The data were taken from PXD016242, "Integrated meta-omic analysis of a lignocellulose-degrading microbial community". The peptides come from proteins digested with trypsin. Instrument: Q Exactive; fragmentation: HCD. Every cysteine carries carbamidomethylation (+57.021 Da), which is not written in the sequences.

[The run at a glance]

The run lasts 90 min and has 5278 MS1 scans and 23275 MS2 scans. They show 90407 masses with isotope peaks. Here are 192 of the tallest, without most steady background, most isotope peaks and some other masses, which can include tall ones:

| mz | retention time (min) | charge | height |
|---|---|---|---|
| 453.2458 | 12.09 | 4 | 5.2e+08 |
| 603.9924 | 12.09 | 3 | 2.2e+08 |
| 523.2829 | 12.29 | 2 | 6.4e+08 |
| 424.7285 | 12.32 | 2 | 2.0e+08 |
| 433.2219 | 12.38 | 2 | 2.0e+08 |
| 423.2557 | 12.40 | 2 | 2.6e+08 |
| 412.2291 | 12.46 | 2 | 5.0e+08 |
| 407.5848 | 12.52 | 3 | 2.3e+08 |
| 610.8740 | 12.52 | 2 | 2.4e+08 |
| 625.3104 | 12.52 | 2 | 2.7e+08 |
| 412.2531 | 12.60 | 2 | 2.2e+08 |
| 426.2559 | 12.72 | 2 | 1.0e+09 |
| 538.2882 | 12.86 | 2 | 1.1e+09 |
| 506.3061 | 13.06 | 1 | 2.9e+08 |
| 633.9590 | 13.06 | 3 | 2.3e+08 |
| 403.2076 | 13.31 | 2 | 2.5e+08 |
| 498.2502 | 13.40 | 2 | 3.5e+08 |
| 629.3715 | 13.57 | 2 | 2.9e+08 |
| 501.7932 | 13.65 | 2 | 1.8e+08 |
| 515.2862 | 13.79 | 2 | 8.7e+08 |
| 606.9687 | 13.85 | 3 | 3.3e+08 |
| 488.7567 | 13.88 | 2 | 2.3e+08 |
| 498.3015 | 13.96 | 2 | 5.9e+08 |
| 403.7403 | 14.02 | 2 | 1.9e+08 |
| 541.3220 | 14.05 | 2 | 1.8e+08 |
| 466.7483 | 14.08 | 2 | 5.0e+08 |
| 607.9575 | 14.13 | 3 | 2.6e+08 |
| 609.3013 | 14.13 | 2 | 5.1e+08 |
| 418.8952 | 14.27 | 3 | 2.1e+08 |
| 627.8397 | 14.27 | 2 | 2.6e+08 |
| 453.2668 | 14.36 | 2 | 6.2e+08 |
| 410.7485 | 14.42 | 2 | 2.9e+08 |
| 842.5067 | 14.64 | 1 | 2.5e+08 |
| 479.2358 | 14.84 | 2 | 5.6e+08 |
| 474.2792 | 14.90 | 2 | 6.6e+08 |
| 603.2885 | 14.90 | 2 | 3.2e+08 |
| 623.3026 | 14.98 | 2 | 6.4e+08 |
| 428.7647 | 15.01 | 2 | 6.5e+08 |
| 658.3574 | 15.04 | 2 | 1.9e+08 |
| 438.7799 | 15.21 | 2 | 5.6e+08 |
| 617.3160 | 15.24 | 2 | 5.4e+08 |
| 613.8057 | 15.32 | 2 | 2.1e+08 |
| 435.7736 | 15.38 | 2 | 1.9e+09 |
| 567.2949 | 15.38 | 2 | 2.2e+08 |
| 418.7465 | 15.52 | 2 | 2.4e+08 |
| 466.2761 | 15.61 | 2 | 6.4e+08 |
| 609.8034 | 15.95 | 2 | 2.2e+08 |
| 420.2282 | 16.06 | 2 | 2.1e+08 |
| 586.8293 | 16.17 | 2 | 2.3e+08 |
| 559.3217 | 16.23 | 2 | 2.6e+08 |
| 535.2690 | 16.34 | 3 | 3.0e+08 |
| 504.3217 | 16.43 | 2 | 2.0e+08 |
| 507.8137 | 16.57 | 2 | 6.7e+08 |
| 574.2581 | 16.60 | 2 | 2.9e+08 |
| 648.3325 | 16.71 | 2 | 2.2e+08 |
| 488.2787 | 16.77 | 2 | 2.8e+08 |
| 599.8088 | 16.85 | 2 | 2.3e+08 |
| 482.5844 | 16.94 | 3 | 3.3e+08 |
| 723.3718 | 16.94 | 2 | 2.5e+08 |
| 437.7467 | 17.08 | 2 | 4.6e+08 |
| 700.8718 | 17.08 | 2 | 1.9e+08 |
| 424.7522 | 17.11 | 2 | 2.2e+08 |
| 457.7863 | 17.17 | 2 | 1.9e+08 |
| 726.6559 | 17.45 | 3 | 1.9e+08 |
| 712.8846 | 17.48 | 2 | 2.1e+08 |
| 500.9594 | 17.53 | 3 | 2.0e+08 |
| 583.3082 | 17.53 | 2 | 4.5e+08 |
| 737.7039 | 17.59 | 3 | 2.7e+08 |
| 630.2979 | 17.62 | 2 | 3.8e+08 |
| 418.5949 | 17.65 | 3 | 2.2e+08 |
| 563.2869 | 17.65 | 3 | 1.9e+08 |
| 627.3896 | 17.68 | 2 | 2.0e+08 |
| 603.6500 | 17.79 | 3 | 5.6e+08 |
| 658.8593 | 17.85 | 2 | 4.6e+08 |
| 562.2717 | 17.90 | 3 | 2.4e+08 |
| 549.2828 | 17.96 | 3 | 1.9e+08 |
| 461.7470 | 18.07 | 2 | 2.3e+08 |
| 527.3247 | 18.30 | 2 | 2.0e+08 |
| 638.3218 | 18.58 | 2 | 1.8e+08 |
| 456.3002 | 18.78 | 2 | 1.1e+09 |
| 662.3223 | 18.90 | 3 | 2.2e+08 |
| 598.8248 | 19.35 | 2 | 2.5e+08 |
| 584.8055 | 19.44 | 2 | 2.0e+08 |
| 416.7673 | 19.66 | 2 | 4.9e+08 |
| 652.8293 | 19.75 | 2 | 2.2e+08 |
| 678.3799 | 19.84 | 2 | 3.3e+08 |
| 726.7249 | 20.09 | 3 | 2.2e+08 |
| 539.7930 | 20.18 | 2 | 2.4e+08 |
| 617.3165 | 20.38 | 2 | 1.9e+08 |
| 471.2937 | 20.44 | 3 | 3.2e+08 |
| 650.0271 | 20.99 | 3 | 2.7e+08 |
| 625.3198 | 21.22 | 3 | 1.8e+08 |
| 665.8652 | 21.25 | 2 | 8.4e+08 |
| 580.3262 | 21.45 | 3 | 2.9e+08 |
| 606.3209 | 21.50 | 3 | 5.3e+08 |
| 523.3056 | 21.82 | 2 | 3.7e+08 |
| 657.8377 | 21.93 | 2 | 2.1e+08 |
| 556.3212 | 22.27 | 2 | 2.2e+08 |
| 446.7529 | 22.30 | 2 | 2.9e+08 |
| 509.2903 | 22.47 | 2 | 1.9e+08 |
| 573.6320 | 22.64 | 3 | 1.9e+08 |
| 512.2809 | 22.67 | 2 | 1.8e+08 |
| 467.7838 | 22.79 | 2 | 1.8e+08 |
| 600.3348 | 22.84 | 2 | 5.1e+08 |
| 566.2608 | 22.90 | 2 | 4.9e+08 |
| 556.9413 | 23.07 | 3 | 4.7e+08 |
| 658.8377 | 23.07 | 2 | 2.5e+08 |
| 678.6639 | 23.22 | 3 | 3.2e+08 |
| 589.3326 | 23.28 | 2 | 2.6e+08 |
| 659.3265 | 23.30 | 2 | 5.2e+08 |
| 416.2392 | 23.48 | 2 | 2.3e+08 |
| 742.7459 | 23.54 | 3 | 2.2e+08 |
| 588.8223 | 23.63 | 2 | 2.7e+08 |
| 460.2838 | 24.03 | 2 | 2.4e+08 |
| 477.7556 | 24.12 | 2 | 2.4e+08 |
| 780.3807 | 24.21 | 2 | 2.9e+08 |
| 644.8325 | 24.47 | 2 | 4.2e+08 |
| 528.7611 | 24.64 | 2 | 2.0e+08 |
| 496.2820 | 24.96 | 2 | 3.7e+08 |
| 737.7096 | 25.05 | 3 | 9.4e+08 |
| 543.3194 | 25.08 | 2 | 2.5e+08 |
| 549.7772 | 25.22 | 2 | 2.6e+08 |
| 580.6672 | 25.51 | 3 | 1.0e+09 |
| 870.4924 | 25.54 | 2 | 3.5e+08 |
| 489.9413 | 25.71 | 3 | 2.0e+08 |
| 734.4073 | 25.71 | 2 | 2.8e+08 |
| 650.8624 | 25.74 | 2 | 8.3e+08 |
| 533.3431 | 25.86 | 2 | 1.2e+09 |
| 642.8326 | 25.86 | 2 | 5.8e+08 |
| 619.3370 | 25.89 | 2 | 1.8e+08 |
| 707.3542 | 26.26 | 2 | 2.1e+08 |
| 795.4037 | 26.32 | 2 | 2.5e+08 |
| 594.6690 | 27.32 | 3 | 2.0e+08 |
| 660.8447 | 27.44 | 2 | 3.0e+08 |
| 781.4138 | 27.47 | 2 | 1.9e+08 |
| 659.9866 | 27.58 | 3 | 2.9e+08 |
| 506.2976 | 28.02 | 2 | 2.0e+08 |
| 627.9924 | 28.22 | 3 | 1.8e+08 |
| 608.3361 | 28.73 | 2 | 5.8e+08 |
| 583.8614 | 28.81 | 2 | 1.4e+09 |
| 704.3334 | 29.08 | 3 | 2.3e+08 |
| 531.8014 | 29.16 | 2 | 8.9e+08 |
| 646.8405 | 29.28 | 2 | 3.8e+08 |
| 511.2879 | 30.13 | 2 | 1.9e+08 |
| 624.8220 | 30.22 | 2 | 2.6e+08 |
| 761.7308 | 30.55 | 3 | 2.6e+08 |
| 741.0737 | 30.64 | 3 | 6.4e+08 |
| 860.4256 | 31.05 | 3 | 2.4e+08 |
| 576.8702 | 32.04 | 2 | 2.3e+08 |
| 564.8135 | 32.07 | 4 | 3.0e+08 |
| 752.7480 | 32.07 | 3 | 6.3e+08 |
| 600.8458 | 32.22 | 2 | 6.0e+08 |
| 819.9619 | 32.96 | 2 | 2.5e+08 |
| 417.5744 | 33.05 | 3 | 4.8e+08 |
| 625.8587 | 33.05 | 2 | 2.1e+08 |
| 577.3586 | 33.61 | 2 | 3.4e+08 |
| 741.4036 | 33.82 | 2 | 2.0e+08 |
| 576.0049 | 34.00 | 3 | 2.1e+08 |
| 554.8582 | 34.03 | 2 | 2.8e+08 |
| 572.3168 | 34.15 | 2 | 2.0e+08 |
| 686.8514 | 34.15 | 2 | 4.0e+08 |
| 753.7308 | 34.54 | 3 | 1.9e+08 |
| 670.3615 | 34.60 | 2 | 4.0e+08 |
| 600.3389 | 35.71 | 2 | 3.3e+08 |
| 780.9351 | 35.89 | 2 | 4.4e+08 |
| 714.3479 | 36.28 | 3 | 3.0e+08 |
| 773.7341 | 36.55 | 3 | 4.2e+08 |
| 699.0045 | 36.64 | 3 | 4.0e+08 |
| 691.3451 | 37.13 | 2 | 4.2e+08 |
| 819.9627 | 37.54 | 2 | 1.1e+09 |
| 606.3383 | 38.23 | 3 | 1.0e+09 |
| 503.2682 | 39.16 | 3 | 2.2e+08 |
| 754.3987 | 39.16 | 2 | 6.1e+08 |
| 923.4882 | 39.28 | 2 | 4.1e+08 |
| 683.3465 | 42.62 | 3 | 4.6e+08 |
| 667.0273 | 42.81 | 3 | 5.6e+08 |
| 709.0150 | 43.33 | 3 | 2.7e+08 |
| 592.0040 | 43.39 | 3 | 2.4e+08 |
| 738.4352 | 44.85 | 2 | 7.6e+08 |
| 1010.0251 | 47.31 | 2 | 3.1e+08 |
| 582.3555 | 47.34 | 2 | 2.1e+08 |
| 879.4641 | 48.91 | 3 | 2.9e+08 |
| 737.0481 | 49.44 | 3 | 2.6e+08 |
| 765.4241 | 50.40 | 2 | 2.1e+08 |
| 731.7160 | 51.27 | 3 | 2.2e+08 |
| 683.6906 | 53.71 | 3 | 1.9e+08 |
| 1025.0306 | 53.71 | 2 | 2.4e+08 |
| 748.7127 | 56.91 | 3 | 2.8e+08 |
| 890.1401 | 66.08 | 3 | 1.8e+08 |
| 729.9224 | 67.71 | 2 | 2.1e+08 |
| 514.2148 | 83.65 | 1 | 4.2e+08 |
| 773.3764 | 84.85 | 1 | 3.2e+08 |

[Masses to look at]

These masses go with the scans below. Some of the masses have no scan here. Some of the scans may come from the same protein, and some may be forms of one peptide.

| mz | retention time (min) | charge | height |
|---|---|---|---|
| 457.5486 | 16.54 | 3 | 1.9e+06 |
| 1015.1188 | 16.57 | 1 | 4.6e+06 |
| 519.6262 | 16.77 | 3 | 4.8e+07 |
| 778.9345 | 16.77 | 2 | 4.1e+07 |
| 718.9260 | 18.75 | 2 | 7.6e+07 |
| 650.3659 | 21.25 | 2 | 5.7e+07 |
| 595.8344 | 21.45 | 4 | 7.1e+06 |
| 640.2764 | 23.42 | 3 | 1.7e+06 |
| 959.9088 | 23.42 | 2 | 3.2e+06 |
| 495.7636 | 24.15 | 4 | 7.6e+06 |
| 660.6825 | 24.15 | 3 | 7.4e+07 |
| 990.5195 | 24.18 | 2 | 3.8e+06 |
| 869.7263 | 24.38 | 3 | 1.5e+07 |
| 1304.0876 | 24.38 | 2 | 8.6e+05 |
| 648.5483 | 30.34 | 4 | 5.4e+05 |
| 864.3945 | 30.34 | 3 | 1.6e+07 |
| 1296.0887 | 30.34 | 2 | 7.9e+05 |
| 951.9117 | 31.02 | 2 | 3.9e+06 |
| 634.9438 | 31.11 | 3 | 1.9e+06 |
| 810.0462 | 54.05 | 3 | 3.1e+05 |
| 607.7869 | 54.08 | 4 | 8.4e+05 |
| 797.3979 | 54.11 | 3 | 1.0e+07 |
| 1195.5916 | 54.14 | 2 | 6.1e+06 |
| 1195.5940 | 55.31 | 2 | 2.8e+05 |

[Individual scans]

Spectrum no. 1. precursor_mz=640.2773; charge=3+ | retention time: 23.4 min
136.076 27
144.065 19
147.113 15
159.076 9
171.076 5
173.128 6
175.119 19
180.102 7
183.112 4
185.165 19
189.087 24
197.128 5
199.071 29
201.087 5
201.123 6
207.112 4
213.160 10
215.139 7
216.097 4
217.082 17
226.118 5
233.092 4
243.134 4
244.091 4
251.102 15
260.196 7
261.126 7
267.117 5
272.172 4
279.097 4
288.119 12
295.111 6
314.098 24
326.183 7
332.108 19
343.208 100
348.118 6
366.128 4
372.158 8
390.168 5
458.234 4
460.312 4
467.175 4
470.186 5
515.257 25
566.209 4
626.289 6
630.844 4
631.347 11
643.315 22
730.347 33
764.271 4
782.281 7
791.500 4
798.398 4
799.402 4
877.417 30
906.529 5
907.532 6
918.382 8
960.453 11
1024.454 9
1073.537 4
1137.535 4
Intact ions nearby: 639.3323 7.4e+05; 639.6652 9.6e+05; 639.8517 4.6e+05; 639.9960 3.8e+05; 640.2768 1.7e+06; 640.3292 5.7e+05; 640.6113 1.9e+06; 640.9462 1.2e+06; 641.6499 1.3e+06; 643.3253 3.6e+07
Candidates: {"DTDYSAEIM[+15.9949]FSQGDPAR": "99%"}
Protein: Periplasmic sugar-binding protein (rbsB, B5Y8T2, Coprothermobacter proteolyticus)
Peak annotations:
136.076 27 imm Y
144.065 19 unassigned
147.113 15 unassigned
159.076 9 int SA
171.076 5 unassigned
173.128 6 unassigned
175.119 19 y1
180.102 7 unassigned
183.112 4 unassigned
185.165 19 unassigned
189.087 24 a2
197.128 5 unassigned
199.071 29 b2-H2O
201.087 5 int AE
201.123 6 unassigned
207.112 4 unassigned
213.160 10 unassigned
215.139 7 int EI-CO
216.097 4 int SQ
217.082 17 b2
226.118 5 unassigned
233.092 4 int YS-H2O
243.134 4 int EI
244.091 4 unassigned
251.102 15 int YS
260.196 7 unassigned
261.126 7 int IM[+15.9949]
267.117 5 int M[+15.9949]F-CO
272.172 4 unassigned
279.097 4 int DY
288.119 12 int SAE
295.111 6 int M[+15.9949]F
314.098 24 b3-H2O
326.183 7 y3-NH3
332.108 19 b3
343.208 100 y3
348.118 6 int DYS-H2O
366.128 4 int DYS
372.158 8 int EIM[+15.9949]-H2O
390.168 5 int EIM[+15.9949]
458.234 4 y4
460.312 4 unassigned
467.175 4 int TDYS
470.186 5 unassigned
515.257 25 y5
566.209 4 unassigned
626.289 6 y6-NH3
630.844 4 unassigned
631.347 11 unassigned
643.315 22 y6
730.347 33 y7
764.271 4 b7-H2O
782.281 7 b7
791.500 4 unassigned
798.398 4 unassigned
799.402 4 unassigned
877.417 30 y8
906.529 5 unassigned
907.532 6 unassigned
918.382 8 unassigned
960.453 11 y9-CH4SO
1024.454 9 y9
1073.537 4 y10-CH4SO
1137.535 4 y10

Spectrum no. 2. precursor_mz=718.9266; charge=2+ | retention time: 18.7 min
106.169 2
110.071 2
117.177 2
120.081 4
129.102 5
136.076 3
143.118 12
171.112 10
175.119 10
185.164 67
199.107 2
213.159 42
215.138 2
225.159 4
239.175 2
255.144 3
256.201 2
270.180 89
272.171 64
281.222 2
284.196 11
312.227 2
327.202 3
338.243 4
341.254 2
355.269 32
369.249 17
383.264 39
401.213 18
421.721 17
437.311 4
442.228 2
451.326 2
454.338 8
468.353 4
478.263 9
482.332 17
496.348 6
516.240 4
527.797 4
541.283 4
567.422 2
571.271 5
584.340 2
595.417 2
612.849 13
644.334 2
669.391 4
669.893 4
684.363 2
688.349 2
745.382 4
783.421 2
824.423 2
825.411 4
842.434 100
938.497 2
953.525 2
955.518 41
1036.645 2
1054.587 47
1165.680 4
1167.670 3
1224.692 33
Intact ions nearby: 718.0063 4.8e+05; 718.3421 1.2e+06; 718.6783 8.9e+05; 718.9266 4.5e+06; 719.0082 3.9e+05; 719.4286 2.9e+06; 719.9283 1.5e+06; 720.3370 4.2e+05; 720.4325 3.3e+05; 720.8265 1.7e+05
Candidates: {"VIGIVLPTKDEPR": "99%"}
Protein: Periplasmic sugar-binding protein (rbsB, B5Y8T2, Coprothermobacter proteolyticus)
Peak annotations:
106.169 2 unassigned
110.071 2 unassigned
117.177 2 unassigned
120.081 4 unassigned
129.102 5 unassigned
136.076 3 unassigned
143.118 12 int IG-CO
171.112 10 int IG
175.119 10 y1
185.164 67 a2
199.107 2 int PT
213.159 42 b2
215.138 2 unassigned
225.159 4 unassigned
239.175 2 unassigned
255.144 3 y2-NH3
256.201 2 unassigned
270.180 89 b3
272.171 64 y2
281.222 2 unassigned
284.196 11 int IGI
312.227 2 unassigned
327.202 3 int PTK
338.243 4 unassigned
341.254 2 unassigned
355.269 32 a4
369.249 17 unassigned
383.264 39 b4
401.213 18 y3
421.721 17 y7++
437.311 4 unassigned
442.228 2 int PTKD
451.326 2 unassigned
454.338 8 a5
468.353 4 unassigned
478.263 9 y8++
482.332 17 b5
496.348 6 unassigned
516.240 4 y4
527.797 4 y9++
541.283 4 unassigned
567.422 2 a6
571.271 5 int PTKDE
584.340 2 y10++
595.417 2 b6
612.849 13 y11++
644.334 2 y5
669.391 4 y12++
669.893 4 y12++ M+1
684.363 2 unassigned
688.349 2 unassigned
745.382 4 y6
783.421 2 unassigned
824.423 2 y7-H2O
825.411 4 y7-NH3
842.434 100 y7
938.497 2 y8-NH3
953.525 2 unassigned
955.518 41 y8
1036.645 2 b10
1054.587 47 y9
1165.680 4 b11
1167.670 3 y10
1224.692 33 y11

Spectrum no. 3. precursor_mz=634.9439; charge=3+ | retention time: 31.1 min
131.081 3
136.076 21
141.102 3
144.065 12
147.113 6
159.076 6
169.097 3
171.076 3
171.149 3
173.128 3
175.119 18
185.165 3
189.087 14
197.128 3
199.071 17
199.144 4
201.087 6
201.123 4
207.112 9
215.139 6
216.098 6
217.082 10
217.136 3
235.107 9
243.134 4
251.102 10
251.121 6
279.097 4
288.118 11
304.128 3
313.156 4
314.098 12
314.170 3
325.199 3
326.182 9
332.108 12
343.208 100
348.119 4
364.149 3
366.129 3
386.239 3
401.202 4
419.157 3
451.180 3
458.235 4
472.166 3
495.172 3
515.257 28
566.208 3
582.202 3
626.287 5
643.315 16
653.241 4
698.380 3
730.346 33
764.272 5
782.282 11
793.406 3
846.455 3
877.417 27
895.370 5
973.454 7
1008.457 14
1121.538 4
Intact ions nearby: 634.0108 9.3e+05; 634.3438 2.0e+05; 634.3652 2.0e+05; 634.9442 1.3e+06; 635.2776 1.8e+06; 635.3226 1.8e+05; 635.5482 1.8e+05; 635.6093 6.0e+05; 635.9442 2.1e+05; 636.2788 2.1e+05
Against scan 1, this peptide measures about 16.00 Da lighter. Shared peaks include that scan's b7, y1, y3, y4, y5, y6, y7 and y8. Moved by the same mass: scan 1's y9 to 1008.457, y10 to 1121.538.
Candidates: {"DTDYSAEIMFSQGDPAR": "99%"}
Protein: Periplasmic sugar-binding protein (rbsB, B5Y8T2, Coprothermobacter proteolyticus)
Peak annotations:
131.081 3 int SA-CO
136.076 21 imm Y
141.102 3 int PA-CO
144.065 12 unassigned
147.113 6 unassigned
159.076 6 int SA
169.097 3 int PA
171.076 3 unassigned
171.149 3 unassigned
173.128 3 unassigned
175.119 18 y1
185.165 3 unassigned
189.087 14 a2
197.128 3 unassigned
199.071 17 b2-H2O
199.144 4 unassigned
201.087 6 int AE
201.123 4 unassigned
207.112 9 int FS-CO
215.139 6 int EI-CO
216.098 6 int SQ
217.082 10 b2
217.136 3 unassigned
235.107 9 int FS
243.134 4 int EI
251.102 10 int YS
251.121 6 unassigned
279.097 4 int DY
288.118 11 int SAE
304.128 3 unassigned
313.156 4 y6-H2O++
314.098 12 b3-H2O
314.170 3 int AEI
325.199 3 y3-H2O
326.182 9 y3-NH3
332.108 12 b3
343.208 100 y3
348.119 4 int DYS-H2O
364.149 3 unassigned
366.129 3 int DYS
386.239 3 unassigned
401.202 4 int SAEI
419.157 3 unassigned
451.180 3 int YSAE
458.235 4 y4
472.166 3 unassigned
495.172 3 b4
515.257 28 y5
566.208 3 unassigned
582.202 3 b5
626.287 5 y6-NH3
643.315 16 y6
653.241 4 b6
698.380 3 unassigned
730.346 33 y7
764.272 5 b7-H2O
782.282 11 b7
793.406 3 unassigned
846.455 3 unassigned
877.417 27 y8
895.370 5 b8
973.454 7 unassigned
1008.457 14 y9
1121.538 4 y10

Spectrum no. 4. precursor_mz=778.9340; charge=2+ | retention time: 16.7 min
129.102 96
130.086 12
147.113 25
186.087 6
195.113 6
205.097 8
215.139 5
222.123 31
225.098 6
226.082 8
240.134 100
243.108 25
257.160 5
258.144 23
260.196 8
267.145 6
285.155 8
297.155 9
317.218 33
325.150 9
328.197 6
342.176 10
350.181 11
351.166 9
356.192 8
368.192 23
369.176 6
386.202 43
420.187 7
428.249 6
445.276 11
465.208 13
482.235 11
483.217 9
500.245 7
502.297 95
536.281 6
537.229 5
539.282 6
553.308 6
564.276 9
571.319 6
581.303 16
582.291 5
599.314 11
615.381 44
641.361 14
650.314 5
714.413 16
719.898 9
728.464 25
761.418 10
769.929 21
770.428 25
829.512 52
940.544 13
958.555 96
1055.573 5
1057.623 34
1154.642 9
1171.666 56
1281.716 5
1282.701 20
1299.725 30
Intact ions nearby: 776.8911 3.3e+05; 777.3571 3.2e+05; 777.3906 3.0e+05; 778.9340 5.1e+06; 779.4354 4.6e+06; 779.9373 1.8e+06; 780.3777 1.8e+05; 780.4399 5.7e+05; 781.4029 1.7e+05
Candidates: {"EKQNVETLIGQGIK": "99%"}
Protein: Periplasmic sugar-binding protein (rbsB, B5Y8T2, Coprothermobacter proteolyticus)
Peak annotations:
129.102 96 y1-H2O
130.086 12 y1-NH3
147.113 25 y1
186.087 6 int GQ
195.113 6 unassigned
205.097 8 unassigned
215.139 5 int TL
222.123 31 unassigned
225.098 6 unassigned
226.082 8 unassigned
240.134 100 b2-H2O
243.108 25 int QN
257.160 5 int KQ
258.144 23 b2
260.196 8 y2
267.145 6 unassigned
285.155 8 unassigned
297.155 9 unassigned
317.218 33 y3
325.150 9 unassigned
328.197 6 unassigned
342.176 10 int QNV
350.181 11 unassigned
351.166 9 unassigned
356.192 8 int IGQG
368.192 23 b3-H2O
369.176 6 b3-NH3
386.202 43 b3
420.187 7 unassigned
428.249 6 y4-NH3
445.276 11 y4
465.208 13 unassigned
482.235 11 b4-H2O
483.217 9 b4-NH3
500.245 7 b4
502.297 95 y5
536.281 6 unassigned
537.229 5 unassigned
539.282 6 unassigned
553.308 6 unassigned
564.276 9 unassigned
571.319 6 a5
581.303 16 b5-H2O
582.291 5 b5-NH3
599.314 11 b5
615.381 44 y6
641.361 14 y12-H2O++
650.314 5 unassigned
714.413 16 y13++
719.898 9 unassigned
728.464 25 y7
761.418 10 unassigned
769.929 21 prec-H2O++
770.428 25 prec-NH3++
829.512 52 y8
940.544 13 y9-H2O
958.555 96 y9
1055.573 5 b9
1057.623 34 y10
1154.642 9 y11-NH3
1171.666 56 y11
1281.716 5 y12-H2O
1282.701 20 y12-NH3
1299.725 30 y12

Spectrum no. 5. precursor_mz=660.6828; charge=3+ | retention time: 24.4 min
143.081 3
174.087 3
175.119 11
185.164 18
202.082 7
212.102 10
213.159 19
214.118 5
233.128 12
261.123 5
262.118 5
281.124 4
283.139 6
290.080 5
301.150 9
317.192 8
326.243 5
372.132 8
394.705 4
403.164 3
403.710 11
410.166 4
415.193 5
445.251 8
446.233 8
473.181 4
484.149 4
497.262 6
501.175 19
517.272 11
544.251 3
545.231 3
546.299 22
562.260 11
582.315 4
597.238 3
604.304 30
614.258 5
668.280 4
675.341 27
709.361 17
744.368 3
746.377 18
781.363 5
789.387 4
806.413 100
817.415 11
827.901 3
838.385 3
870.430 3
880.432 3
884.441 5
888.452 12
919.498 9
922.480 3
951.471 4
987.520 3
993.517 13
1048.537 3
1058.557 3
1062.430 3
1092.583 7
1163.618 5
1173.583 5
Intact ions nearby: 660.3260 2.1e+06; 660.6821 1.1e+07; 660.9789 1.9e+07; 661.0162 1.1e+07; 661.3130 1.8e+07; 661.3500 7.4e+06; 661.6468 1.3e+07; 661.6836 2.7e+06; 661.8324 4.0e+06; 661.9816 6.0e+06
Candidates: {"VLILCAHDAVAAAASAEAAR": "99%"}
Protein: Periplasmic sugar-binding protein (rbsB, B5Y8T2, Coprothermobacter proteolyticus)
Peak annotations:
143.081 3 int AA
174.087 3 unassigned
175.119 11 y1
185.164 18 a2
202.082 7 unassigned
212.102 10 unassigned
213.159 19 b2
214.118 5 int AAA
233.128 12 unassigned
261.123 5 unassigned
262.118 5 unassigned
281.124 4 unassigned
283.139 6 unassigned
290.080 5 unassigned
301.150 9 unassigned
317.192 8 y3
326.243 5 b3
372.132 8 unassigned
394.705 4 unassigned
403.164 3 unassigned
403.710 11 unassigned
410.166 4 unassigned
415.193 5 unassigned
445.251 8 unassigned
446.233 8 y4
473.181 4 unassigned
484.149 4 unassigned
497.262 6 b9++
501.175 19 unassigned
517.272 11 y5
544.251 3 unassigned
545.231 3 unassigned
546.299 22 unassigned
562.260 11 unassigned
582.315 4 b11++
597.238 3 unassigned
604.304 30 y6
614.258 5 unassigned
668.280 4 unassigned
675.341 27 y7
709.361 17 unassigned
744.368 3 unassigned
746.377 18 y8
781.363 5 unassigned
789.387 4 unassigned
806.413 100 unassigned
817.415 11 y9
827.901 3 y17++
838.385 3 unassigned
870.430 3 unassigned
880.432 3 unassigned
884.441 5 y18++
888.452 12 y10
919.498 9 unassigned
922.480 3 b8
951.471 4 unassigned
987.520 3 y11
993.517 13 b9
1048.537 3 unassigned
1058.557 3 y12
1062.430 3 unassigned
1092.583 7 b10
1163.618 5 b11
1173.583 5 y13
Further peaks fit a co-eluting peptide: NSVNFPNCELPYTGNVR (3+, m/z 660.98): b2 202.082, b3 301.150, b4 415.193, y4 445.251, y5 546.299, b5 562.260, y6 709.361, y7 806.413, y8 919.498, y9 1048.537, b9 1062.430

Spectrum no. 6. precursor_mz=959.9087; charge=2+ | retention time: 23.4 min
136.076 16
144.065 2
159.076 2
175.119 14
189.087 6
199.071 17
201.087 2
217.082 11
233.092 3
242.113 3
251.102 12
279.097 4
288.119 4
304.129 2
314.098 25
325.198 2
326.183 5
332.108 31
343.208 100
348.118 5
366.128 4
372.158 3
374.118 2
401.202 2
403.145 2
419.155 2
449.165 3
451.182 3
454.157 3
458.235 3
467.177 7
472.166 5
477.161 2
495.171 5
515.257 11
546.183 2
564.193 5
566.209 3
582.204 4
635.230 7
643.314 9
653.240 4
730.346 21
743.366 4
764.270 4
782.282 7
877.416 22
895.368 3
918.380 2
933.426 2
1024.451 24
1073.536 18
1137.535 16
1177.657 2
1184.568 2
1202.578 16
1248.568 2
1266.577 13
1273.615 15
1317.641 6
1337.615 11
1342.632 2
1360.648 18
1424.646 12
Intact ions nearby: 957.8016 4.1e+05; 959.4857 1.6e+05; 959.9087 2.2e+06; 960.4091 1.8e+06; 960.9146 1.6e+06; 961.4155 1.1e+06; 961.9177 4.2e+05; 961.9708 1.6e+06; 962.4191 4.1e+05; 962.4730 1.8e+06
The same neutral mass as scan 1, in a different charge state and at about the same time. Recurring here: scan 1's y3, y4, y5, y6, y7, y8, y9 and y10.
Candidates: {"DTDYSAEIM[+15.9949]FSQGDPAR": "99%"}
Protein: Periplasmic sugar-binding protein (rbsB, B5Y8T2, Coprothermobacter proteolyticus)
Peak annotations:
136.076 16 imm Y
144.065 2 unassigned
159.076 2 int SA
175.119 14 y1
189.087 6 a2
199.071 17 b2-H2O
201.087 2 int AE
217.082 11 b2
233.092 3 int YS-H2O
242.113 3 unassigned
251.102 12 int YS
279.097 4 int DY
288.119 4 int SAE
304.129 2 unassigned
314.098 25 b3-H2O
325.198 2 y3-H2O
326.183 5 y3-NH3
332.108 31 b3
343.208 100 y3
348.118 5 int DYS-H2O
366.128 4 int DYS
372.158 3 unassigned
374.118 2 unassigned
401.202 2 int SAEI
403.145 2 unassigned
419.155 2 unassigned
449.165 3 unassigned
451.182 3 int YSAE
454.157 3 unassigned
458.235 3 y4
467.177 7 a4
472.166 5 unassigned
477.161 2 b4-H2O
495.171 5 b4
515.257 11 y5
546.183 2 unassigned
564.193 5 b5-H2O
566.209 3 unassigned
582.204 4 b5
635.230 7 b6-H2O
643.314 9 y6
653.240 4 b6
730.346 21 y7
743.366 4 unassigned
764.270 4 b7-H2O
782.282 7 b7
877.416 22 y8
895.368 3 b8
918.380 2 unassigned
933.426 2 unassigned
1024.451 24 y9
1073.536 18 y10-CH4SO
1137.535 16 y10
1177.657 2 unassigned
1184.568 2 unassigned
1202.578 16 y11-CH4SO
1248.568 2 y11-H2O
1266.577 13 y11
1273.615 15 y12-CH4SO
1317.641 6 unassigned
1337.615 11 y12
1342.632 2 unassigned
1360.648 18 y13-CH4SO
1424.646 12 y13

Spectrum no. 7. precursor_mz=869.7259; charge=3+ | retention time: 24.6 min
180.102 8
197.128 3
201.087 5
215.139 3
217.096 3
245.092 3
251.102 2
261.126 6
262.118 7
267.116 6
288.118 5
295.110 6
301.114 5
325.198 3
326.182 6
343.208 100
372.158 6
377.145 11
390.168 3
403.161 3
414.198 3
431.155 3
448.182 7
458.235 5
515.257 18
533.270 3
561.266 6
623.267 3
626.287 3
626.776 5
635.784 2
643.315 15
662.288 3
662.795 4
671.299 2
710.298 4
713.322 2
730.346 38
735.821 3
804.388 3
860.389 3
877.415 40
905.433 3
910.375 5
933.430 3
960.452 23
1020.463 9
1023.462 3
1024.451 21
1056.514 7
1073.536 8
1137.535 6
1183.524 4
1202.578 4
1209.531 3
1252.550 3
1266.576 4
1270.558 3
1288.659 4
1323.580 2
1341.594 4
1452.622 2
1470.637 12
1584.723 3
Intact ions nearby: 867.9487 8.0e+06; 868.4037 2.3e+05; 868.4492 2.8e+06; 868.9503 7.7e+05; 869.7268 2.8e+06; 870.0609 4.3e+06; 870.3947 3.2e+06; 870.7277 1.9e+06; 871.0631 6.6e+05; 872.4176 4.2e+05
Against scan 1, the neutral mass is about 688.35 Da heavier. Recurring here: scan 1's y3, y4, y5, y6, y7, y8, y9 and y10. Shifted by that mass: that scan's b2 to 905.433 (b8 here), b3 to 1020.463 (b9 here), b7 to 1470.637 (b13 here).
Candidates: {"FNDALKDTDYSAEIM[+15.9949]FSQGDPAR": "99%"}
Protein: Periplasmic sugar-binding protein (rbsB, B5Y8T2, Coprothermobacter proteolyticus)
Peak annotations:
180.102 8 unassigned
197.128 3 unassigned
201.087 5 int AE
215.139 3 unassigned
217.096 3 unassigned
245.092 3 b2-NH3
251.102 2 int YS
261.126 6 int IM[+15.9949]
262.118 7 b2
267.116 6 int M[+15.9949]F-CO
288.118 5 int SAE
295.110 6 int M[+15.9949]F
301.114 5 int NDA
325.198 3 y3-H2O
326.182 6 y3-NH3
343.208 100 y3
372.158 6 int EIM[+15.9949]-H2O
377.145 11 b3
390.168 3 int EIM[+15.9949]
403.161 3 unassigned
414.198 3 int NDAL
431.155 3 b4-NH3
448.182 7 b4
458.235 5 y4
515.257 18 y5
533.270 3 a5
561.266 6 b5
623.267 3 unassigned
626.287 3 y6-NH3
626.776 5 b11-H2O++
635.784 2 b11++
643.315 15 y6
662.288 3 unassigned
662.795 4 unassigned
671.299 2 b12++
710.298 4 unassigned
713.322 2 y7-NH3
730.346 38 y7
735.821 3 b13++
804.388 3 b7
860.389 3 y8-NH3
877.415 40 y8
905.433 3 b8
910.375 5 unassigned
933.430 3 unassigned
960.452 23 y9-CH4SO
1020.463 9 b9
1023.462 3 unassigned
1024.451 21 y9
1056.514 7 unassigned
1073.536 8 y10-CH4SO
1137.535 6 y10
1183.524 4 b10
1202.578 4 y11-CH4SO
1209.531 3 unassigned
1252.550 3 b11-H2O
1266.576 4 y11
1270.558 3 b11
1288.659 4 unassigned
1323.580 2 b12-H2O
1341.594 4 b12
1452.622 2 b13-H2O
1470.637 12 b13
1584.723 3 unassigned

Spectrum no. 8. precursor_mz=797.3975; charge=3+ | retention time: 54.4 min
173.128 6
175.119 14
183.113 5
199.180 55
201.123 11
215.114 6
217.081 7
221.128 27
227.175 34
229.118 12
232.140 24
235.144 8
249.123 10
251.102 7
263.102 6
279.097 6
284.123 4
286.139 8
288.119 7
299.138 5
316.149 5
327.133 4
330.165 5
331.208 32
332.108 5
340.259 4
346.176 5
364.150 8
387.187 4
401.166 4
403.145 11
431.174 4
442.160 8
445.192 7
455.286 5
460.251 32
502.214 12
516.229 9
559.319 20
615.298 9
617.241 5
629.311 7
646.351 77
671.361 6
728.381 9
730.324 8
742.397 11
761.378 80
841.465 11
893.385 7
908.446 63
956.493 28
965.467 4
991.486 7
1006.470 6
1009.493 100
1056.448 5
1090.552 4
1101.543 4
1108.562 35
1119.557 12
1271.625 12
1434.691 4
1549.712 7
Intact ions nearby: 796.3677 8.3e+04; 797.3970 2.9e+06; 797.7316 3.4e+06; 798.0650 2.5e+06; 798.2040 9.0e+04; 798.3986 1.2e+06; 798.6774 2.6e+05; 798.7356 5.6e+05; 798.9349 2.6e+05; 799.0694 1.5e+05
Candidates: {"LILDTDAVDYYVTFDSVEVGR": "99%"}
Protein: Periplasmic sugar-binding protein (rbsB, B5Y8T2, Coprothermobacter proteolyticus)
Peak annotations:
173.128 6 int VT-CO
175.119 14 y1
183.113 5 int VT-H2O
199.180 55 a2
201.123 11 int VT
215.114 6 y2-NH3
217.081 7 int DT
221.128 27 int TF-CO
227.175 34 b2
229.118 12 int LD
232.140 24 y2
235.144 8 unassigned
249.123 10 int TF
251.102 7 int DY-CO
263.102 6 int FD
279.097 6 int DY
284.123 4 unassigned
286.139 8 int DAV
288.119 7 int TDA
299.138 5 int YY-CO
316.149 5 int SVE
327.133 4 int YY
330.165 5 int LDT
331.208 32 y3
332.108 5 int DTD
340.259 4 b3
346.176 5 unassigned
364.150 8 int TFD
387.187 4 int TDAV
401.166 4 int DAVD
403.145 11 int DTDA
431.174 4 int DSVE
442.160 8 int DYY
445.192 7 int LDTD
455.286 5 b4
460.251 32 y4
502.214 12 unassigned
516.229 9 unassigned
559.319 20 y5
615.298 9 unassigned
617.241 5 unassigned
629.311 7 unassigned
646.351 77 y6
671.361 6 b6
728.381 9 unassigned
730.324 8 unassigned
742.397 11 b7
761.378 80 y7
841.465 11 b8
893.385 7 unassigned
908.446 63 y8
956.493 28 b9
965.467 4 unassigned
991.486 7 y9-H2O
1006.470 6 unassigned
1009.493 100 y9
1056.448 5 unassigned
1090.552 4 y10-H2O
1101.543 4 b10-H2O
1108.562 35 y10
1119.557 12 b10
1271.625 12 y11
1434.691 4 y12
1549.712 7 y13

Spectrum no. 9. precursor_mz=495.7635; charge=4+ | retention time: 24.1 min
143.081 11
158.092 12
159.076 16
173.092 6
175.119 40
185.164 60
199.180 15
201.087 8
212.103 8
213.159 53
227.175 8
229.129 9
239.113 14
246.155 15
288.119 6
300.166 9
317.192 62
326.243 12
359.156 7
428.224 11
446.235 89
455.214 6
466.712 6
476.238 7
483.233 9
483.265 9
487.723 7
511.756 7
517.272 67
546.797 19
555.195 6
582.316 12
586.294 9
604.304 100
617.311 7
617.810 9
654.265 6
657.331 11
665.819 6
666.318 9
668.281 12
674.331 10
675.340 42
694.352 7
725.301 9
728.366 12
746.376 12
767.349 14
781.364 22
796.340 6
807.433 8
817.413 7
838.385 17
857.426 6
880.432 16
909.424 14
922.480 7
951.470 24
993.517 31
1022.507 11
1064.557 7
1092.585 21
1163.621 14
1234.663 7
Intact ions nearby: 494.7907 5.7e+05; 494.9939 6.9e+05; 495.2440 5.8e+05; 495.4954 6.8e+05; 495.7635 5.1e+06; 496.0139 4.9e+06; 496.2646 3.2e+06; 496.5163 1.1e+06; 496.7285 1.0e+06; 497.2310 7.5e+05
The same neutral mass as scan 5, at another charge and at about the same time. The peaks in common include that scan's y1, y3, y4, y5, y6, y7, y8 and y9.
Candidates: {"VLILCAHDAVAAAASAEAAR": "99%"}
Protein: Periplasmic sugar-binding protein (rbsB, B5Y8T2, Coprothermobacter proteolyticus)
Peak annotations:
143.081 11 int AA
158.092 12 y1-NH3
159.076 16 int AS
173.092 6 int AE-CO
175.119 40 y1
185.164 60 a2
199.180 15 int LI-CO
201.087 8 int AE
212.103 8 unassigned
213.159 53 b2
227.175 8 int LI
229.129 9 y2-NH3
239.113 14 unassigned
246.155 15 y2
288.119 6 int SAE
300.166 9 y3-NH3
317.192 62 y3
326.243 12 b3
359.156 7 int ASAE
428.224 11 y4-H2O
446.235 89 y4
455.214 6 unassigned
466.712 6 unassigned
476.238 7 unassigned
483.233 9 unassigned
483.265 9 unassigned
487.723 7 unassigned
511.756 7 unassigned
517.272 67 y5
546.797 19 b10++
555.195 6 unassigned
582.316 12 b11++
586.294 9 y6-H2O
604.304 100 y6
617.311 7 unassigned
617.810 9 unassigned
654.265 6 unassigned
657.331 11 y7-H2O
665.819 6 unassigned
666.318 9 unassigned
668.281 12 unassigned
674.331 10 unassigned
675.340 42 y7
694.352 7 unassigned
725.301 9 unassigned
728.366 12 y8-H2O
746.376 12 y8
767.349 14 unassigned
781.364 22 unassigned
796.340 6 unassigned
807.433 8 unassigned
817.413 7 y9
838.385 17 unassigned
857.426 6 unassigned
880.432 16 unassigned
909.424 14 unassigned
922.480 7 b8
951.470 24 unassigned
993.517 31 b9
1022.507 11 unassigned
1064.557 7 unassigned
1092.585 21 b10
1163.621 14 b11
1234.663 7 b12

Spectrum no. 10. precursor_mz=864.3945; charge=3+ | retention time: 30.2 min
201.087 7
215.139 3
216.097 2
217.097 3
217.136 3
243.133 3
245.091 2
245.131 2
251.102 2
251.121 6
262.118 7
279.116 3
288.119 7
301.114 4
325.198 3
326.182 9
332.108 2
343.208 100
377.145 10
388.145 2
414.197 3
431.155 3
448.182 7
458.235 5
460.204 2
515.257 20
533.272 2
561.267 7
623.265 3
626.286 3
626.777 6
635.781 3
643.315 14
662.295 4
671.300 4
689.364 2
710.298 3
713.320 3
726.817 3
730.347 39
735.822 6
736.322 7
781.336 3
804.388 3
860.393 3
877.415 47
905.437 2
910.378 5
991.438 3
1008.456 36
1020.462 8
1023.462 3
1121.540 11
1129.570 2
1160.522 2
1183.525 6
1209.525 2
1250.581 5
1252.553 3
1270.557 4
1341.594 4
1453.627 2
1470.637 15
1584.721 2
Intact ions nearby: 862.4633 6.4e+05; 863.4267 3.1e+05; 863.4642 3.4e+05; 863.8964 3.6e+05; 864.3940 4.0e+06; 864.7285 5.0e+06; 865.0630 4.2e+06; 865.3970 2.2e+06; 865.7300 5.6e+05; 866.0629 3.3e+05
Compared with scan 7, this peptide measures about 15.99 Da lighter. Recurring here: scan 7's b13, b13++, y3, y4, y5, y6, y7 and y8. Shifted by that mass: that scan's y9 to 1008.456, y10 to 1121.540, y11 to 1250.581.
Candidates: {"FNDALKDTDYSAEIMFSQGDPAR": "99%"}
Protein: Periplasmic sugar-binding protein (rbsB, B5Y8T2, Coprothermobacter proteolyticus)
Peak annotations:
201.087 7 int AE
215.139 3 int EI-CO
216.097 2 int SQ
217.097 3 unassigned
217.136 3 int IM-CO
243.133 3 int EI
245.091 2 b2-NH3
245.131 2 int IM
251.102 2 int YS
251.121 6 int MF-CO
262.118 7 b2
279.116 3 int MF
288.119 7 int SAE
301.114 4 int NDA
325.198 3 y3-H2O
326.182 9 y3-NH3
332.108 2 int DTD
343.208 100 y3
377.145 10 b3
388.145 2 int SQGD
414.197 3 int NDAL
431.155 3 b4-NH3
448.182 7 b4
458.235 5 y4
460.204 2 int KDTD
515.257 20 y5
533.272 2 a5
561.267 7 b5
623.265 3 unassigned
626.286 3 y6-NH3
626.777 6 b11-H2O++
635.781 3 b11++
643.315 14 y6
662.295 4 b12-H2O++
671.300 4 b12++
689.364 2 b6
710.298 3 unassigned
713.320 3 y7-NH3
726.817 3 b13-H2O++
730.347 39 y7
735.822 6 b13++
736.322 7 b13++ M+1
781.336 3 unassigned
804.388 3 b7
860.393 3 y8-NH3
877.415 47 y8
905.437 2 b8
910.378 5 unassigned
991.438 3 y9-NH3
1008.456 36 y9
1020.462 8 b9
1023.462 3 unassigned
1121.540 11 y10
1129.570 2 unassigned
1160.522 2 unassigned
1183.525 6 b10
1209.525 2 unassigned
1250.581 5 y11
1252.553 3 b11-H2O
1270.557 4 b11
1341.594 4 b12
1453.627 2 unassigned
1470.637 15 b13
1584.721 2 unassigned

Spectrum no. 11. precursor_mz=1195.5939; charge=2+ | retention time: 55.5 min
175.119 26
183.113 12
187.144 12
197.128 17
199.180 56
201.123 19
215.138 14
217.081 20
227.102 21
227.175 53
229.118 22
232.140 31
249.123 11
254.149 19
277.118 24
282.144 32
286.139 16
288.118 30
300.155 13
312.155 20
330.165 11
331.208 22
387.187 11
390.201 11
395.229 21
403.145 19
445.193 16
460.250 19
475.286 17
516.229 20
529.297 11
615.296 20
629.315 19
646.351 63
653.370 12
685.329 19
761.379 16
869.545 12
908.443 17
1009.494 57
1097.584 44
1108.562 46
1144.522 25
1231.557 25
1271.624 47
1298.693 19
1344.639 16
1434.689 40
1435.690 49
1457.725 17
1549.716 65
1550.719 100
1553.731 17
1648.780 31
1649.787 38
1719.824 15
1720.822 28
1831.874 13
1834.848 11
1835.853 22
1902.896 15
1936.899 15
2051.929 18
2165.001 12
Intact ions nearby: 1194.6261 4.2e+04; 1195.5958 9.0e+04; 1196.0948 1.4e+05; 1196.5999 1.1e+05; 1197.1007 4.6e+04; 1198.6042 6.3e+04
The same neutral mass as scan 8, at another charge. Recurring here: scan 8's y6, y7, y8, y9, y10, y11, y12 and y13.
Candidates: {"LILDTDAVDYYVTFDSVEVGR": "99%"}
Protein: Periplasmic sugar-binding protein (rbsB, B5Y8T2, Coprothermobacter proteolyticus)
Peak annotations:
175.119 26 y1
183.113 12 int VT-H2O
187.144 12 unassigned
197.128 17 unassigned
199.180 56 a2
201.123 19 int VT
215.138 14 unassigned
217.081 20 int DT
227.102 21 unassigned
227.175 53 b2
229.118 22 int LD
232.140 31 y2
249.123 11 int TF
254.149 19 unassigned
277.118 24 unassigned
282.144 32 unassigned
286.139 16 int DAV
288.118 30 int TDA
300.155 13 unassigned
312.155 20 int LDT-H2O
330.165 11 int LDT
331.208 22 y3
387.187 11 int TDAV
390.201 11 unassigned
395.229 21 unassigned
403.145 19 int DTDA
445.193 16 int LDTD
460.250 19 y4
475.286 17 unassigned
516.229 20 unassigned
529.297 11 unassigned
615.296 20 unassigned
629.315 19 unassigned
646.351 63 y6
653.370 12 unassigned
685.329 19 unassigned
761.379 16 y7
869.545 12 unassigned
908.443 17 y8
1009.494 57 y9
1097.584 44 unassigned
1108.562 46 y10
1144.522 25 unassigned
1231.557 25 unassigned
1271.624 47 y11
1298.693 19 unassigned
1344.639 16 unassigned
1434.689 40 y12
1435.690 49 y12 M+1
1457.725 17 unassigned
1549.716 65 y13
1550.719 100 y13 M+1
1553.731 17 unassigned
1648.780 31 y14
1649.787 38 y14 M+1
1719.824 15 y15
1720.822 28 y15 M+1
1831.874 13 b16
1834.848 11 y16
1835.853 22 y16 M+1
1902.896 15 unassigned
1936.899 15 unassigned
2051.929 18 unassigned
2165.001 12 unassigned

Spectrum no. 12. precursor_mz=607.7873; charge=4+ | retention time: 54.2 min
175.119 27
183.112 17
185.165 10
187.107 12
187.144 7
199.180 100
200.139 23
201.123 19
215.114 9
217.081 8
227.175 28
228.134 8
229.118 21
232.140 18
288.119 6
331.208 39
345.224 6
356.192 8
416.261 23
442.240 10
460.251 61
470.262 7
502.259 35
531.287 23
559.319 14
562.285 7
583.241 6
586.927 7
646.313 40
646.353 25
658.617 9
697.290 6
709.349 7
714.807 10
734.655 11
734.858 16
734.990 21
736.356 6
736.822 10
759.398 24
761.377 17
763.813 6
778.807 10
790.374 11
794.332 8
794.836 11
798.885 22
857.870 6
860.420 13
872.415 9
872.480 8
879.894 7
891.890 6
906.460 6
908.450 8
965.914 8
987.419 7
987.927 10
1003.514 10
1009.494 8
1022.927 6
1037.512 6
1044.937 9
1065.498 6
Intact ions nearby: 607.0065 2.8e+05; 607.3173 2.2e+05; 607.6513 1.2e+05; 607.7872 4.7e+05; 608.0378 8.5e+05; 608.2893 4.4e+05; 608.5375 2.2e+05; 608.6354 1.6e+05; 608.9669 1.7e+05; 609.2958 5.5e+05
Relative to scan 11, the neutral mass is about 37.95 Da heavier. The peaks in common include scan 11's y1, y2, y3, y4, y6, y7, y8 and y9.
Candidates: {"LILDTDAVDYYVTFDSVEVGR with a calcium ion in place of two protons (+37.947 Da); the site is not settled": "90%"}
Protein: Periplasmic sugar-binding protein (rbsB, B5Y8T2, Coprothermobacter proteolyticus)
Peak annotations:
175.119 27 y1
183.112 17 int VT-H2O
185.165 10 unassigned
187.107 12 int SV
187.144 7 unassigned
199.180 100 a2
200.139 23 unassigned
201.123 19 int VT
215.114 9 y2-NH3
217.081 8 int DT
227.175 28 b2
228.134 8 unassigned
229.118 21 int LD
232.140 18 y2
288.119 6 int TDA
331.208 39 y3
345.224 6 unassigned
356.192 8 unassigned
416.261 23 unassigned
442.240 10 y4-H2O
460.251 61 y4
470.262 7 unassigned
502.259 35 unassigned
531.287 23 unassigned
559.319 14 y5
562.285 7 unassigned
583.241 6 unassigned
586.927 7 unassigned
646.313 40 unassigned
646.353 25 y6
658.617 9 unassigned
697.290 6 unassigned
709.349 7 unassigned
714.807 10 unassigned
734.655 11 unassigned
734.858 16 unassigned
734.990 21 unassigned
736.356 6 unassigned
736.822 10 unassigned
759.398 24 unassigned
761.377 17 y7
763.813 6 unassigned
778.807 10 unassigned
790.374 11 unassigned
794.332 8 y13++
794.836 11 y13++ M+1
798.885 22 unassigned
857.870 6 unassigned
860.420 13 unassigned
872.415 9 unassigned
872.480 8 unassigned
879.894 7 unassigned
891.890 6 unassigned
906.460 6 unassigned
908.450 8 y8
965.914 8 unassigned
987.419 7 y17++
987.927 10 y17++ M+1
1003.514 10 unassigned
1009.494 8 y9
1022.927 6 unassigned
1037.512 6 unassigned
1044.937 9 y18++
1065.498 6 unassigned

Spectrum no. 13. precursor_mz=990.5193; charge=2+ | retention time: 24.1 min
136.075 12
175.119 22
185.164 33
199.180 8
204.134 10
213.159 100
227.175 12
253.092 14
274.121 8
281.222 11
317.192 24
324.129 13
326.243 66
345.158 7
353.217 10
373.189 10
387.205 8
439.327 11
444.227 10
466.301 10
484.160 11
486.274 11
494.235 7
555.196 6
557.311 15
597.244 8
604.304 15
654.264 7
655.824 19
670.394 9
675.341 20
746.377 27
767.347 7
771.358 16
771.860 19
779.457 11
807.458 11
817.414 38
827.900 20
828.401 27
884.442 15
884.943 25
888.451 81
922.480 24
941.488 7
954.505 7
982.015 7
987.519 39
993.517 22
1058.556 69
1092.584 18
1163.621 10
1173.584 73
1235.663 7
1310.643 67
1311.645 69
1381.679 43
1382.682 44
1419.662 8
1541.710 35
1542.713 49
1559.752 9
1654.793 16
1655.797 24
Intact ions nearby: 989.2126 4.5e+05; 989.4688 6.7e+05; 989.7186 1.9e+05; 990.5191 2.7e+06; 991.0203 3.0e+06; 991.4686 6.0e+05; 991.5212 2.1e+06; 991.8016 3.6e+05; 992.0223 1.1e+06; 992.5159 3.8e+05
Same neutral mass as scan 9, in a different charge state and at about the same time. The peaks in common include scan 9's b10, b11, y1, y3, y6, y7, y8 and y9.
Candidates: {"VLILCAHDAVAAAASAEAAR": "99%"}
Protein: Periplasmic sugar-binding protein (rbsB, B5Y8T2, Coprothermobacter proteolyticus)
Peak annotations:
136.075 12 unassigned
175.119 22 y1
185.164 33 a2
199.180 8 int LI-CO
204.134 10 unassigned
213.159 100 b2
227.175 12 int LI
253.092 14 int HD
274.121 8 int LC
281.222 11 unassigned
317.192 24 y3
324.129 13 int AHD
326.243 66 b3
345.158 7 int LCA
353.217 10 unassigned
373.189 10 unassigned
387.205 8 int ILC
439.327 11 b4
444.227 10 unassigned
466.301 10 unassigned
484.160 11 int CAHD
486.274 11 unassigned
494.235 7 unassigned
555.196 6 unassigned
557.311 15 unassigned
597.244 8 unassigned
604.304 15 y6
654.264 7 unassigned
655.824 19 y14++
670.394 9 b6
675.341 20 y7
746.377 27 y8
767.347 7 unassigned
771.358 16 y16++
771.860 19 y16++ M+1
779.457 11 a7
807.458 11 b7
817.414 38 y9
827.900 20 y17++
828.401 27 y17++ M+1
884.442 15 y18++
884.943 25 y18++ M+1
888.451 81 y10
922.480 24 b8
941.488 7 unassigned
954.505 7 unassigned
982.015 7 unassigned
987.519 39 y11
993.517 22 b9
1058.556 69 y12
1092.584 18 b10
1163.621 10 b11
1173.584 73 y13
1235.663 7 unassigned
1310.643 67 y14
1311.645 69 y14 M+1
1381.679 43 y15
1382.682 44 y15 M+1
1419.662 8 unassigned
1541.710 35 y16
1542.713 49 y16 M+1
1559.752 9 unassigned
1654.793 16 y17
1655.797 24 y17 M+1

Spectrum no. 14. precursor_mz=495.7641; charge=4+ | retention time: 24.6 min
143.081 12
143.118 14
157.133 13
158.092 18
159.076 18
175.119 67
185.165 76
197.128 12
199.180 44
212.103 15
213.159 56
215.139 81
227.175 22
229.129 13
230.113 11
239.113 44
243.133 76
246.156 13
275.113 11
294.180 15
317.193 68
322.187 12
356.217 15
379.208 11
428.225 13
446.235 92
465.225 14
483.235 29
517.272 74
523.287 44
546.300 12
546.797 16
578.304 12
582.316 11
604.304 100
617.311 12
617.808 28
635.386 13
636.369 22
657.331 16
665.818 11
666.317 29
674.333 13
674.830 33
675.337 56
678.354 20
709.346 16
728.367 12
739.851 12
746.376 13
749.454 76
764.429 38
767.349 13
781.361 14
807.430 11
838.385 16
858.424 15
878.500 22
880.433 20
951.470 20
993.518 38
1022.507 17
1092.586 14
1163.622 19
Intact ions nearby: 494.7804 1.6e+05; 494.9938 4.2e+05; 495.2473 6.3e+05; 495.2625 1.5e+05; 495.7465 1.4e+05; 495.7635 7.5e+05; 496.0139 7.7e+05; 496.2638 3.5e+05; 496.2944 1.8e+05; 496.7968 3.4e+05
Same neutral mass as scan 5, in a different charge state and at about the same time. Shared peaks include that scan's b11++, y1, y3, y4, y5, y6, y7 and y8.
Candidates: {"VLILCAHDAVAAAASAEAAR": "99%"}
Protein: Periplasmic sugar-binding protein (rbsB, B5Y8T2, Coprothermobacter proteolyticus)
Peak annotations:
143.081 12 int AA
143.118 14 unassigned
157.133 13 unassigned
158.092 18 y1-NH3
159.076 18 int AS
175.119 67 y1
185.165 76 a2
197.128 12 unassigned
199.180 44 int LI-CO
212.103 15 int AAS-H2O
213.159 56 b2
215.139 81 unassigned
227.175 22 int LI
229.129 13 y2-NH3
230.113 11 int AAS
239.113 44 unassigned
243.133 76 unassigned
246.156 13 y2
275.113 11 unassigned
294.180 15 unassigned
317.193 68 y3
322.187 12 unassigned
356.217 15 unassigned
379.208 11 unassigned
428.225 13 y4-H2O
446.235 92 y4
465.225 14 unassigned
483.235 29 unassigned
517.272 74 y5
523.287 44 unassigned
546.300 12 unassigned
546.797 16 b10++
578.304 12 unassigned
582.316 11 b11++
604.304 100 y6
617.311 12 unassigned
617.808 28 unassigned
635.386 13 unassigned
636.369 22 unassigned
657.331 16 y7-H2O
665.818 11 unassigned
666.317 29 unassigned
674.333 13 unassigned
674.830 33 unassigned
675.337 56 y7
678.354 20 unassigned
709.346 16 unassigned
728.367 12 y8-H2O
739.851 12 unassigned
746.376 13 y8
749.454 76 unassigned
764.429 38 unassigned
767.349 13 unassigned
781.361 14 unassigned
807.430 11 unassigned
838.385 16 unassigned
858.424 15 unassigned
878.500 22 unassigned
880.433 20 unassigned
951.470 20 unassigned
993.518 38 b9
1022.507 17 unassigned
1092.586 14 b10
1163.622 19 b11

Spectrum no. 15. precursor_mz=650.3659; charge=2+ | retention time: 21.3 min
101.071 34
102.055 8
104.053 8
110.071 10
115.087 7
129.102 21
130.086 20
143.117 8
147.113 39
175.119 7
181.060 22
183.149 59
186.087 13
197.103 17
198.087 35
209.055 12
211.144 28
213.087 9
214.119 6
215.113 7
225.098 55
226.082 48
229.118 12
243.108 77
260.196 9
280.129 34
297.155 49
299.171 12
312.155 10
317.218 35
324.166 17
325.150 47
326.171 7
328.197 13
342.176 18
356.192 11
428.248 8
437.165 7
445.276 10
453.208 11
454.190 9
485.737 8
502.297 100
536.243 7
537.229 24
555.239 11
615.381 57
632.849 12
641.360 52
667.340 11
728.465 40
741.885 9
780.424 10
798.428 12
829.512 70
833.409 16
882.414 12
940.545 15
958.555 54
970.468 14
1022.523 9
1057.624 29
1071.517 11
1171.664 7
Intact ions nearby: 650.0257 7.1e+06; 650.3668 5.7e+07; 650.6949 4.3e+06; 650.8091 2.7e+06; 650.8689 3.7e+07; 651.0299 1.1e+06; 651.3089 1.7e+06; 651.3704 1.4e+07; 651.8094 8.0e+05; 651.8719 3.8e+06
Compared with scan 4, the neutral mass is about 257.14 Da lighter. Recurring here: scan 4's y4, y5, y6, y7, y8, y9, y10 and y11. Shifted by that mass: that scan's b4 to 243.108 (b2 here), b5 to 342.176 (b3 here), b9 to 798.428 (b7 here).
Candidates: {"QNVETLIGQGIK": "99%"}
Protein: Periplasmic sugar-binding protein (rbsB, B5Y8T2, Coprothermobacter proteolyticus)
Peak annotations:
101.071 34 a1
102.055 8 imm E
104.053 8 unassigned
110.071 10 unassigned
115.087 7 unassigned
129.102 21 y1-H2O
130.086 20 y1-NH3
143.117 8 unassigned
147.113 39 y1
175.119 7 unassigned
181.060 22 unassigned
183.149 59 unassigned
186.087 13 int GQ
197.103 17 unassigned
198.087 35 unassigned
209.055 12 unassigned
211.144 28 unassigned
213.087 9 unassigned
214.119 6 int NV
215.113 7 a2
225.098 55 b2-H2O
226.082 48 b2-NH3
229.118 12 int VE
243.108 77 b2
260.196 9 y2
280.129 34 unassigned
297.155 49 unassigned
299.171 12 int IGQ
312.155 10 unassigned
317.218 35 y3
324.166 17 b3-H2O
325.150 47 b3-NH3
326.171 7 unassigned
328.197 13 unassigned
342.176 18 b3
356.192 11 int IGQG
428.248 8 y4-NH3
437.165 7 unassigned
445.276 10 y4
453.208 11 b4-H2O
454.190 9 b4-NH3
485.737 8 unassigned
502.297 100 y5
536.243 7 unassigned
537.229 24 unassigned
555.239 11 b5-NH3
615.381 57 y6
632.849 12 unassigned
641.360 52 prec-H2O++
667.340 11 b6-H2O
728.465 40 y7
741.885 9 unassigned
780.424 10 b7-H2O
798.428 12 b7
829.512 70 y8
833.409 16 unassigned
882.414 12 unassigned
940.545 15 y9-H2O
958.555 54 y9
970.468 14 unassigned
1022.523 9 b10-H2O
1057.624 29 y10
1071.517 11 unassigned
1171.664 7 y11

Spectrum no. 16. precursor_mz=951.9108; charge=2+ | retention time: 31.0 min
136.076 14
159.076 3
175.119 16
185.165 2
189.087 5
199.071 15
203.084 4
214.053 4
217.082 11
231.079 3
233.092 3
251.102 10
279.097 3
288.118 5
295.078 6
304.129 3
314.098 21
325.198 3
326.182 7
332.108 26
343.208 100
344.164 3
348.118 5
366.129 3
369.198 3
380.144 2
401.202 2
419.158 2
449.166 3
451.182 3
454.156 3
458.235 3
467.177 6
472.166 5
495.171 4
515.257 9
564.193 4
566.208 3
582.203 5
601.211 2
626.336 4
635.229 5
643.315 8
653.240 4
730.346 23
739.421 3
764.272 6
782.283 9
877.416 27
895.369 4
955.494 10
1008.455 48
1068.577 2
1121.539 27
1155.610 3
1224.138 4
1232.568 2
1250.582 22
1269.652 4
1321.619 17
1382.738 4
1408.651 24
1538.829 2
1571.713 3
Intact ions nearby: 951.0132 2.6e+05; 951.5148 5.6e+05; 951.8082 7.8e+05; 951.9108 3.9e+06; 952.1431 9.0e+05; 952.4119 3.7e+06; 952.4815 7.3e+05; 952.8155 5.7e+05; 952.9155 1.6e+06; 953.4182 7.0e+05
Same neutral mass as scan 3, at another charge and at about the same time. Shared peaks include scan 3's y3, y4, y5, y6, y7, y8, y9 and y10.
Candidates: {"DTDYSAEIMFSQGDPAR": "99%"}
Protein: Periplasmic sugar-binding protein (rbsB, B5Y8T2, Coprothermobacter proteolyticus)
Peak annotations:
136.076 14 imm Y
159.076 3 int SA
175.119 16 y1
185.165 2 unassigned
189.087 5 a2
199.071 15 b2-H2O
203.084 4 unassigned
214.053 4 unassigned
217.082 11 b2
231.079 3 unassigned
233.092 3 int YS-H2O
251.102 10 int YS
279.097 3 int DY
288.118 5 int SAE
295.078 6 unassigned
304.129 3 unassigned
314.098 21 b3-H2O
325.198 3 y3-H2O
326.182 7 y3-NH3
332.108 26 b3
343.208 100 y3
344.164 3 unassigned
348.118 5 int DYS-H2O
366.129 3 int DYS
369.198 3 unassigned
380.144 2 int TDY
401.202 2 int SAEI
419.158 2 unassigned
449.166 3 unassigned
451.182 3 int YSAE
454.156 3 unassigned
458.235 3 y4
467.177 6 a4
472.166 5 unassigned
495.171 4 b4
515.257 9 y5
564.193 4 b5-H2O
566.208 3 unassigned
582.203 5 b5
601.211 2 unassigned
626.336 4 unassigned
635.229 5 b6-H2O
643.315 8 y6
653.240 4 b6
730.346 23 y7
739.421 3 unassigned
764.272 6 b7-H2O
782.283 9 b7
877.416 27 y8
895.369 4 b8
955.494 10 unassigned
1008.455 48 y9
1068.577 2 unassigned
1121.539 27 y10
1155.610 3 unassigned
1224.138 4 unassigned
1232.568 2 y11-H2O
1250.582 22 y11
1269.652 4 unassigned
1321.619 17 y12
1382.738 4 unassigned
1408.651 24 y13
1538.829 2 unassigned
1571.713 3 y14

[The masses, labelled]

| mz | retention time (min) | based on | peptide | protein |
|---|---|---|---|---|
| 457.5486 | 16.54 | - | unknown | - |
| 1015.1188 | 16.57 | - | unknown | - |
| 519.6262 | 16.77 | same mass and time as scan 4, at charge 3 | EKQNVETLIGQGIK | rbsB |
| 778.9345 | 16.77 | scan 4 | EKQNVETLIGQGIK | rbsB |
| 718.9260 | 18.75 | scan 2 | VIGIVLPTKDEPR | rbsB |
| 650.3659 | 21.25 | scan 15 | QNVETLIGQGIK | rbsB |
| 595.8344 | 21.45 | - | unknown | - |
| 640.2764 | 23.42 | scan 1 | DTDYSAEIM[+15.9949]FSQGDPAR | rbsB |
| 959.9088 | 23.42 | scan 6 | DTDYSAEIM[+15.9949]FSQGDPAR | rbsB |
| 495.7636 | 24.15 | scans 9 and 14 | VLILCAHDAVAAAASAEAAR | rbsB |
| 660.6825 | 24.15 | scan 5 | VLILCAHDAVAAAASAEAAR | rbsB |
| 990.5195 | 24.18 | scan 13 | VLILCAHDAVAAAASAEAAR | rbsB |
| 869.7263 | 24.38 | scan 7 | FNDALKDTDYSAEIM[+15.9949]FSQGDPAR | rbsB |
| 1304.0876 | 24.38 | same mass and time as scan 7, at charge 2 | FNDALKDTDYSAEIM[+15.9949]FSQGDPAR | rbsB |
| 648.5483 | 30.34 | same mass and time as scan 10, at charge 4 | FNDALKDTDYSAEIMFSQGDPAR | rbsB |
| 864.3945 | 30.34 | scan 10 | FNDALKDTDYSAEIMFSQGDPAR | rbsB |
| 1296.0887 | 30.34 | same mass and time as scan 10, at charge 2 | FNDALKDTDYSAEIMFSQGDPAR | rbsB |
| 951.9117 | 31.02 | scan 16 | DTDYSAEIMFSQGDPAR | rbsB |
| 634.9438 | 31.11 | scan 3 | DTDYSAEIMFSQGDPAR | rbsB |
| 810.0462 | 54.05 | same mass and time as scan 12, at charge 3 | LILDTDAVDYYVTFDSVEVGR plus a calcium ion in place of two protons (+37.947 Da), site not determined | rbsB |
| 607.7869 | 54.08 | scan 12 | LILDTDAVDYYVTFDSVEVGR, carrying a calcium ion in place of two protons (+37.947 Da) at an undetermined site | rbsB |
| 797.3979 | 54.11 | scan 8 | LILDTDAVDYYVTFDSVEVGR | rbsB |
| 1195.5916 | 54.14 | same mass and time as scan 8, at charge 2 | LILDTDAVDYYVTFDSVEVGR | rbsB |
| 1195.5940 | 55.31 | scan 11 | LILDTDAVDYYVTFDSVEVGR | rbsB |

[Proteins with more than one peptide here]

- Scans 1, 2, 3, 4, 5, 6, 7, 8, 9, 10, 11, 12, 13, 14, 15 and 16: 7 peptides of Periplasmic sugar-binding protein (rbsB, B5Y8T2, Coprothermobacter proteolyticus). These scans cover residues 34-46, 54-110 and 122-142 of its 370 residues.